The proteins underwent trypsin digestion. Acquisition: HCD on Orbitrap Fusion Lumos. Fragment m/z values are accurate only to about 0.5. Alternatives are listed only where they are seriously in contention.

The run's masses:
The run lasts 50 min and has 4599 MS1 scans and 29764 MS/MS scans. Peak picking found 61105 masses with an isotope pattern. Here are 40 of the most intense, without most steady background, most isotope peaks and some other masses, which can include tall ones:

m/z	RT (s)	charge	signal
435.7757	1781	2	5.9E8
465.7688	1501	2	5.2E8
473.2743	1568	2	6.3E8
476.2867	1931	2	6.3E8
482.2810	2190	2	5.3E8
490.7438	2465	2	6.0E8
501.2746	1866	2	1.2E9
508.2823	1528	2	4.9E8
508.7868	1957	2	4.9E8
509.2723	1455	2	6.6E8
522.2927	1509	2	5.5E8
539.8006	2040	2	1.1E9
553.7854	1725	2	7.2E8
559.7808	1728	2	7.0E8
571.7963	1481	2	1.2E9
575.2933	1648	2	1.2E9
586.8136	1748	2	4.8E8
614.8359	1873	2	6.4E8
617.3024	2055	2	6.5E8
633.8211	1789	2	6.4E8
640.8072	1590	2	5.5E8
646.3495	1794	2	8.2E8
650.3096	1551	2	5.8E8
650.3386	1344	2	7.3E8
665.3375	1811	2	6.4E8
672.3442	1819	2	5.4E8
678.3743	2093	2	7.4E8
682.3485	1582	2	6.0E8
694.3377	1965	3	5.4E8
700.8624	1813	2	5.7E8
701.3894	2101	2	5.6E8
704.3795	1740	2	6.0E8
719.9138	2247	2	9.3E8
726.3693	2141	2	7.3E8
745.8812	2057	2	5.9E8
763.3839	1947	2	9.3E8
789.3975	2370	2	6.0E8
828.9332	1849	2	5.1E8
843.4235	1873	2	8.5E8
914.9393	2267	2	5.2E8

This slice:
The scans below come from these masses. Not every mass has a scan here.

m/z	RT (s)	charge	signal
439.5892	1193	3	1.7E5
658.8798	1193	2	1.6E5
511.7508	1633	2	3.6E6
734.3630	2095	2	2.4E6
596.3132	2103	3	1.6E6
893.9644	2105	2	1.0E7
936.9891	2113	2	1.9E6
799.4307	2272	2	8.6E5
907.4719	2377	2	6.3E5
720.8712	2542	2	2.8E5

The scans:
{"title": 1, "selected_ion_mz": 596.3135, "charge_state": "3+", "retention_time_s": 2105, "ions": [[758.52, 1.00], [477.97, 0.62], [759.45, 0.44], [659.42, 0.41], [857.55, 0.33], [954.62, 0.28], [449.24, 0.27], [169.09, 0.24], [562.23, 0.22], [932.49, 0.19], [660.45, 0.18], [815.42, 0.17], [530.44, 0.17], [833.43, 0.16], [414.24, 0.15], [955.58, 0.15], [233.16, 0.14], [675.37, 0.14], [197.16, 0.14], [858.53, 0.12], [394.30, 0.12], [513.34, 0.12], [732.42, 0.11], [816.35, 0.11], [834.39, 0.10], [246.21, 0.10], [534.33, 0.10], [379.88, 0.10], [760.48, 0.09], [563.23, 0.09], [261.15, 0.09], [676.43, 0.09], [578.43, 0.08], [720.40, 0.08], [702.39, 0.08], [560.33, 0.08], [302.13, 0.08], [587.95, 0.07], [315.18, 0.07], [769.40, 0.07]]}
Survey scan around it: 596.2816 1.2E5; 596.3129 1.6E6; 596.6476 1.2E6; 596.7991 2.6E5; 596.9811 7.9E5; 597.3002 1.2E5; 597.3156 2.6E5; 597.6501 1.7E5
Leading candidate: DGEM(ox)IIGTPVVENAVVK, probability 0.99
Annotation:
mz,ion
246.21,y2
302.13,b3
379.88,y7 2+
449.24,b4
477.97,y9 2+
513.34,y5-NH3
530.44,y5
534.33,a5
562.23,b5
563.23,b5 iso1
659.42,y6
660.45,y6 iso1
675.37,b6
732.42,b7
758.52,y7
759.45,y7 iso1
815.42,b8-H2O
816.35,b8-H2O iso1
833.43,b8
834.39,b8 iso1
857.55,y8
858.53,y8 iso1
954.62,y9
955.58,y9 iso1

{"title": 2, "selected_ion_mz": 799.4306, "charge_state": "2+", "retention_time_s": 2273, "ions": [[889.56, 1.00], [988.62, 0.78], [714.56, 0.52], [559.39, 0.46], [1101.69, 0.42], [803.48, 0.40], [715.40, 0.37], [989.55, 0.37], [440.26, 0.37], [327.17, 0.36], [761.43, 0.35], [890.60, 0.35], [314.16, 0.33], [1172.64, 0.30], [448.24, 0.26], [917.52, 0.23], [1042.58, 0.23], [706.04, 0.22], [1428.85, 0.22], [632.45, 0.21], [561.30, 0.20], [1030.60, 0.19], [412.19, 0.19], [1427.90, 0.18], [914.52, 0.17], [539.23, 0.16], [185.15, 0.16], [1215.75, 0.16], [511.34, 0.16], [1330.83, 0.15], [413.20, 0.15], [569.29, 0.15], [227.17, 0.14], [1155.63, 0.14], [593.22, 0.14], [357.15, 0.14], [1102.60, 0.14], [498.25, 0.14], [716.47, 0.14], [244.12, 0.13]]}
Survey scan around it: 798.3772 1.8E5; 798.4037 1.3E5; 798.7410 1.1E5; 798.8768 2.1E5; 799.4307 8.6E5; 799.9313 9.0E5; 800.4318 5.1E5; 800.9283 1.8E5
Leading candidate: VAPDNLVQEAISVSR, probability 0.99
Annotation:
mz,ion
244.12,y2-H2O
448.24,y4
561.30,y5
593.22,b6-NH3
632.45,y6
714.56,y13 2+
761.43,y7
889.56,y8
890.60,y8 iso1
988.62,y9
989.55,y9 iso1
1101.69,y10
1102.60,y10 iso1
1215.75,y11
1330.83,y12
1427.90,y13

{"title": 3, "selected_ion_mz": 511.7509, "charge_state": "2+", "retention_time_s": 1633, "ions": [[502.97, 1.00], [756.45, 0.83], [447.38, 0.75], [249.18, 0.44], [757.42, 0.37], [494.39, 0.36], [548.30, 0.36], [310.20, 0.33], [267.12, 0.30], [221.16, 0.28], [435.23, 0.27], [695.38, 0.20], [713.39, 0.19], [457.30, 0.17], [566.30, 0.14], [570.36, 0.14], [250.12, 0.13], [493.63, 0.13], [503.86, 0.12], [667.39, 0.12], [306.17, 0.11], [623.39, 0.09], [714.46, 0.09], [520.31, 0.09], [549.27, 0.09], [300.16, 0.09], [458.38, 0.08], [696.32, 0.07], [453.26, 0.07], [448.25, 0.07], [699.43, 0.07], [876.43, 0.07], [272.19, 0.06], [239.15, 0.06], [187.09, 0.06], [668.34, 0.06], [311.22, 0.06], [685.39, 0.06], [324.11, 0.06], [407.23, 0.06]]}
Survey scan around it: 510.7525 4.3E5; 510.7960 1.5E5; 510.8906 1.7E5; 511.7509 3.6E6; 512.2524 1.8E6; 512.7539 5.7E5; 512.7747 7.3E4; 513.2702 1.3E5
Leading candidate: EHGELFYK, probability 0.99
Annotation:
mz,ion
239.15,a2
249.18,b2-H2O
267.12,b2
306.17,b3-H2O
310.20,y2
324.11,b3
435.23,b4-H2O
447.38,y7 2+
453.26,b4
457.30,y3
502.97,p-H2O 2+
548.30,b5-H2O
549.27,b5-H2O iso1
566.30,b5
570.36,y4
685.39,a6
695.38,b6-H2O
696.32,b6-H2O iso1
699.43,y5
713.39,b6
714.46,b6 iso1
756.45,y6
757.42,y6 iso1

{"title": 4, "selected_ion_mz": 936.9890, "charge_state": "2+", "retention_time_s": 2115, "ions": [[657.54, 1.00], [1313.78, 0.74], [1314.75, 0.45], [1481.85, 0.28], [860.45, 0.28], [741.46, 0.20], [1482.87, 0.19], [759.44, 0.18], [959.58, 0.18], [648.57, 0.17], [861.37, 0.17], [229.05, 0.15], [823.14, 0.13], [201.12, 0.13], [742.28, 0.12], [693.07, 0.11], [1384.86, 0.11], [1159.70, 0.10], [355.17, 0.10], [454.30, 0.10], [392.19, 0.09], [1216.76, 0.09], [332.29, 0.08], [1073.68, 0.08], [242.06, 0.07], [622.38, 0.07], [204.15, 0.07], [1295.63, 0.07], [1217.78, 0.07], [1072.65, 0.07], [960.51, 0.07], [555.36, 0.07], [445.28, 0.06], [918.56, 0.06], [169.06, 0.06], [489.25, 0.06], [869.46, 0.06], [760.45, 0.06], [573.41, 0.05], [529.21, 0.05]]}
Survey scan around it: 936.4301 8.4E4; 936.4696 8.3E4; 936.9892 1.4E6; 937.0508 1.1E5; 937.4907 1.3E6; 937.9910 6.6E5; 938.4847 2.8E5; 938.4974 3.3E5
Leading candidate: DLYPAPGSLVTGEQLQGK, probability 0.99
Annotation:
mz,ion
201.12,a2
204.15,y2
229.05,b2
332.29,y3
392.19,b3
445.28,y4
489.25,b4
555.36,y5-H2O
573.41,y5
648.57,y13-H2O 2+
657.54,y13 2+
693.07,y14 2+
741.46,y7-H2O or y15 2+
759.44,y7
760.45,y7 iso1
823.14,y16 2+
860.45,y8
861.37,y8 iso1
959.58,y9
960.51,y9 iso1
1072.65,y10
1159.70,y11
1216.76,y12
1217.78,y12 iso1
1295.63,y13-H2O
1313.78,y13
1314.75,y13 iso1
1384.86,y14
1481.85,y15
1482.87,y15 iso1

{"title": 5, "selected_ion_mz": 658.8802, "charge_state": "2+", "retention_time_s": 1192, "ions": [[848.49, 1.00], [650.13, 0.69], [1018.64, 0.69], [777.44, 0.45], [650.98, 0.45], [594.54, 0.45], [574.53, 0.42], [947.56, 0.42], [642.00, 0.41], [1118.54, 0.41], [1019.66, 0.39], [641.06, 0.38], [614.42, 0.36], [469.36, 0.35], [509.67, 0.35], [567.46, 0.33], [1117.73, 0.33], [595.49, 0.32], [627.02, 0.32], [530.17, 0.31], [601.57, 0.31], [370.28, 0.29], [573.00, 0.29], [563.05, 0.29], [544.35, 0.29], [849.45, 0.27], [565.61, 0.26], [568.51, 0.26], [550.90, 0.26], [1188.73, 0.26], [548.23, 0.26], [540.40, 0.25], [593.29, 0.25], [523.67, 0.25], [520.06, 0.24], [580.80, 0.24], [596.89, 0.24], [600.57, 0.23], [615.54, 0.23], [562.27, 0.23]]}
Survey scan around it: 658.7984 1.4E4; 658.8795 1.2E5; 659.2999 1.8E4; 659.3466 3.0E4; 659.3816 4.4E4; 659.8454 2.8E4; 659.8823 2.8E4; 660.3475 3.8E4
Leading candidate: KAVAVAGETSQKK, probability 0.99
Annotation:
mz,ion
370.28,b4
469.36,b5
540.40,b6
650.13,p-H2O 2+
777.44,y7
848.49,y8
849.45,y8 iso1
947.56,y9
1018.64,y10
1019.66,y10 iso1
1117.73,y11
1188.73,y12

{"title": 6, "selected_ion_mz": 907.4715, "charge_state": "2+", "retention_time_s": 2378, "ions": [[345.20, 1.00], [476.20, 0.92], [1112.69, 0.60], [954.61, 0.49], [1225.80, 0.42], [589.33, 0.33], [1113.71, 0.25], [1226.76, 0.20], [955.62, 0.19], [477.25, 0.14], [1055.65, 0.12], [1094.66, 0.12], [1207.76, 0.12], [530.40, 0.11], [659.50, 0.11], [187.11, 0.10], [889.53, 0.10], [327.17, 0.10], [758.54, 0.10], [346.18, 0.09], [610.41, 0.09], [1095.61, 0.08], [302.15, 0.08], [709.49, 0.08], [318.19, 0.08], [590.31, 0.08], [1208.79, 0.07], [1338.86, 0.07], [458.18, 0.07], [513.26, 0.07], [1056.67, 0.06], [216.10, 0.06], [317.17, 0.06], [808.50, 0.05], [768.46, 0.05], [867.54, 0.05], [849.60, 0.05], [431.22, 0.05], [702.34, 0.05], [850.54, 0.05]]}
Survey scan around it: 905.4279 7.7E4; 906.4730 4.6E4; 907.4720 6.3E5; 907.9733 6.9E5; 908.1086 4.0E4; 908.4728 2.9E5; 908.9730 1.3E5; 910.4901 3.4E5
Against scan 1, the neutral mass is about 27.01 Da heavier. The peaks in common include scan 1's y5, y6, y7 and y9. Shifted by that mass: that scan's b4 to 476.20, b5 to 589.33, b6 to 702.34.
Leading candidate: (carb)-DGEMIIGTPVVENAVVK, probability 0.75
Annotation:
mz,ion
216.10,b2
317.17,a3
327.17,b3-H2O
345.20,b3
458.18,b4-H2O
476.20,b4
477.25,b4 iso1
513.26,y5-NH3
530.40,y5
589.33,b5
590.31,b5 iso1
659.50,y6
702.34,b6
758.54,y7
954.61,y9
955.62,y9 iso1
1055.65,y10
1094.66,y11-H2O
1095.61,y11-H2O iso1
1112.69,y11
1113.71,y11 iso1
1207.76,y12-H2O
1225.80,y12
1226.76,y12 iso1
1338.86,y13

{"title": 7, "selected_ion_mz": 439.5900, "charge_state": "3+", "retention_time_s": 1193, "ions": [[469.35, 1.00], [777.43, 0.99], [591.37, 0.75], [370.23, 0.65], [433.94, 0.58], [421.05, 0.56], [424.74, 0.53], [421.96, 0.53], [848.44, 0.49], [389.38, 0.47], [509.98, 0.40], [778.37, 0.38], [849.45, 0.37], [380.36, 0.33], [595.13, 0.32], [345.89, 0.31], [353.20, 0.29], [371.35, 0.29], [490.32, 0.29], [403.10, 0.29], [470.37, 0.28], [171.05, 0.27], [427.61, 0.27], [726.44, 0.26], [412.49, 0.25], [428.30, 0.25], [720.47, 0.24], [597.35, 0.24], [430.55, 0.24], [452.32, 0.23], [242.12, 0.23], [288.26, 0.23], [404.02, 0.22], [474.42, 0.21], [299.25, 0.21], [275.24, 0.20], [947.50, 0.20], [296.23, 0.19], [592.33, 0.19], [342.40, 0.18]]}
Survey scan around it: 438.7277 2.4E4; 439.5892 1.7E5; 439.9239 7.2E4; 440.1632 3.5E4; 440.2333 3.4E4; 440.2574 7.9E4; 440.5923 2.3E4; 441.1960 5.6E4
The same neutral mass as scan 5, at another charge and at about the same time. Recurring here: scan 5's b4, b5, y7, y8 and y9.
Leading candidate: KAVAVAGETSQKK, probability 0.99
Annotation:
mz,ion
275.24,y2
296.23,y5 2+
299.25,b3 or b7 2+
353.20,b4-NH3
370.23,b4
389.38,y7 2+
424.74,y8 2+
433.94,p-H2O 3+
452.32,b5-NH3
469.35,b5
470.37,b5 iso1
474.42,y9 2+
490.32,y4
509.98,y10 2+
591.37,y5
592.33,y5 iso1
595.13,y12 2+
597.35,b7
720.47,y6
726.44,b8
777.43,y7
778.37,y7 iso1
848.44,y8
947.50,y9

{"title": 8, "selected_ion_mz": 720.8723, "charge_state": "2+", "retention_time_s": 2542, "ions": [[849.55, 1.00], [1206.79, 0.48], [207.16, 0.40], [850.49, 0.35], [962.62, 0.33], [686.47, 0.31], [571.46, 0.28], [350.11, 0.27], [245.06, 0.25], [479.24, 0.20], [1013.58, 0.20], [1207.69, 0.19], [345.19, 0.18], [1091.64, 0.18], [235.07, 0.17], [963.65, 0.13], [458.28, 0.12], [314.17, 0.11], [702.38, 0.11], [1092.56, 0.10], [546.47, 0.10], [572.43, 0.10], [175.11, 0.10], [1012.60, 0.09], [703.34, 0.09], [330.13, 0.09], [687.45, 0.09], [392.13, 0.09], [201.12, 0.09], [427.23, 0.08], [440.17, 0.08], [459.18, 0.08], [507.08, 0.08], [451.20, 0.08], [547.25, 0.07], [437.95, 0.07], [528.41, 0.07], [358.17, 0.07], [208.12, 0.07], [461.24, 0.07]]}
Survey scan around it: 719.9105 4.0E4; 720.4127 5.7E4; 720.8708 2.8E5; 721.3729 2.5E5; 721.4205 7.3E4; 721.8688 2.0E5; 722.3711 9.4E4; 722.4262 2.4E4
Leading candidate: SFDEIYDLIAVR, probability 0.99
Annotation:
mz,ion
175.11,y1
207.16,a2
235.07,b2
345.19,y3
350.11,b3
451.20,a4
458.28,y4
461.24,b4-H2O
479.24,b4
546.47,y9 2+
571.46,y5
572.43,y5 iso1
686.47,y6
687.45,y6 iso1
849.55,y7
850.49,y7 iso1
962.62,y8
963.65,y8 iso1
1091.64,y9
1092.56,y9 iso1
1206.79,y10
1207.69,y10 iso1

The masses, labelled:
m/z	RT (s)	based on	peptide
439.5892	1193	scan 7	KAVAVAGETSQKK
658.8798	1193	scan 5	KAVAVAGETSQKK
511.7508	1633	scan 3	EHGELFYK
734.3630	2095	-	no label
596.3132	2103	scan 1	DGEM(ox)IIGTPVVENAVVK
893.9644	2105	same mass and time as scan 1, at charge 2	DGEM(ox)IIGTPVVENAVVK
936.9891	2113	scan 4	DLYPAPGSLVTGEQLQGK
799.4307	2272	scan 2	VAPDNLVQEAISVSR
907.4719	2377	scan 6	(carb)-DGEMIIGTPVVENAVVK (uncertain)
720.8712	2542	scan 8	SFDEIYDLIAVR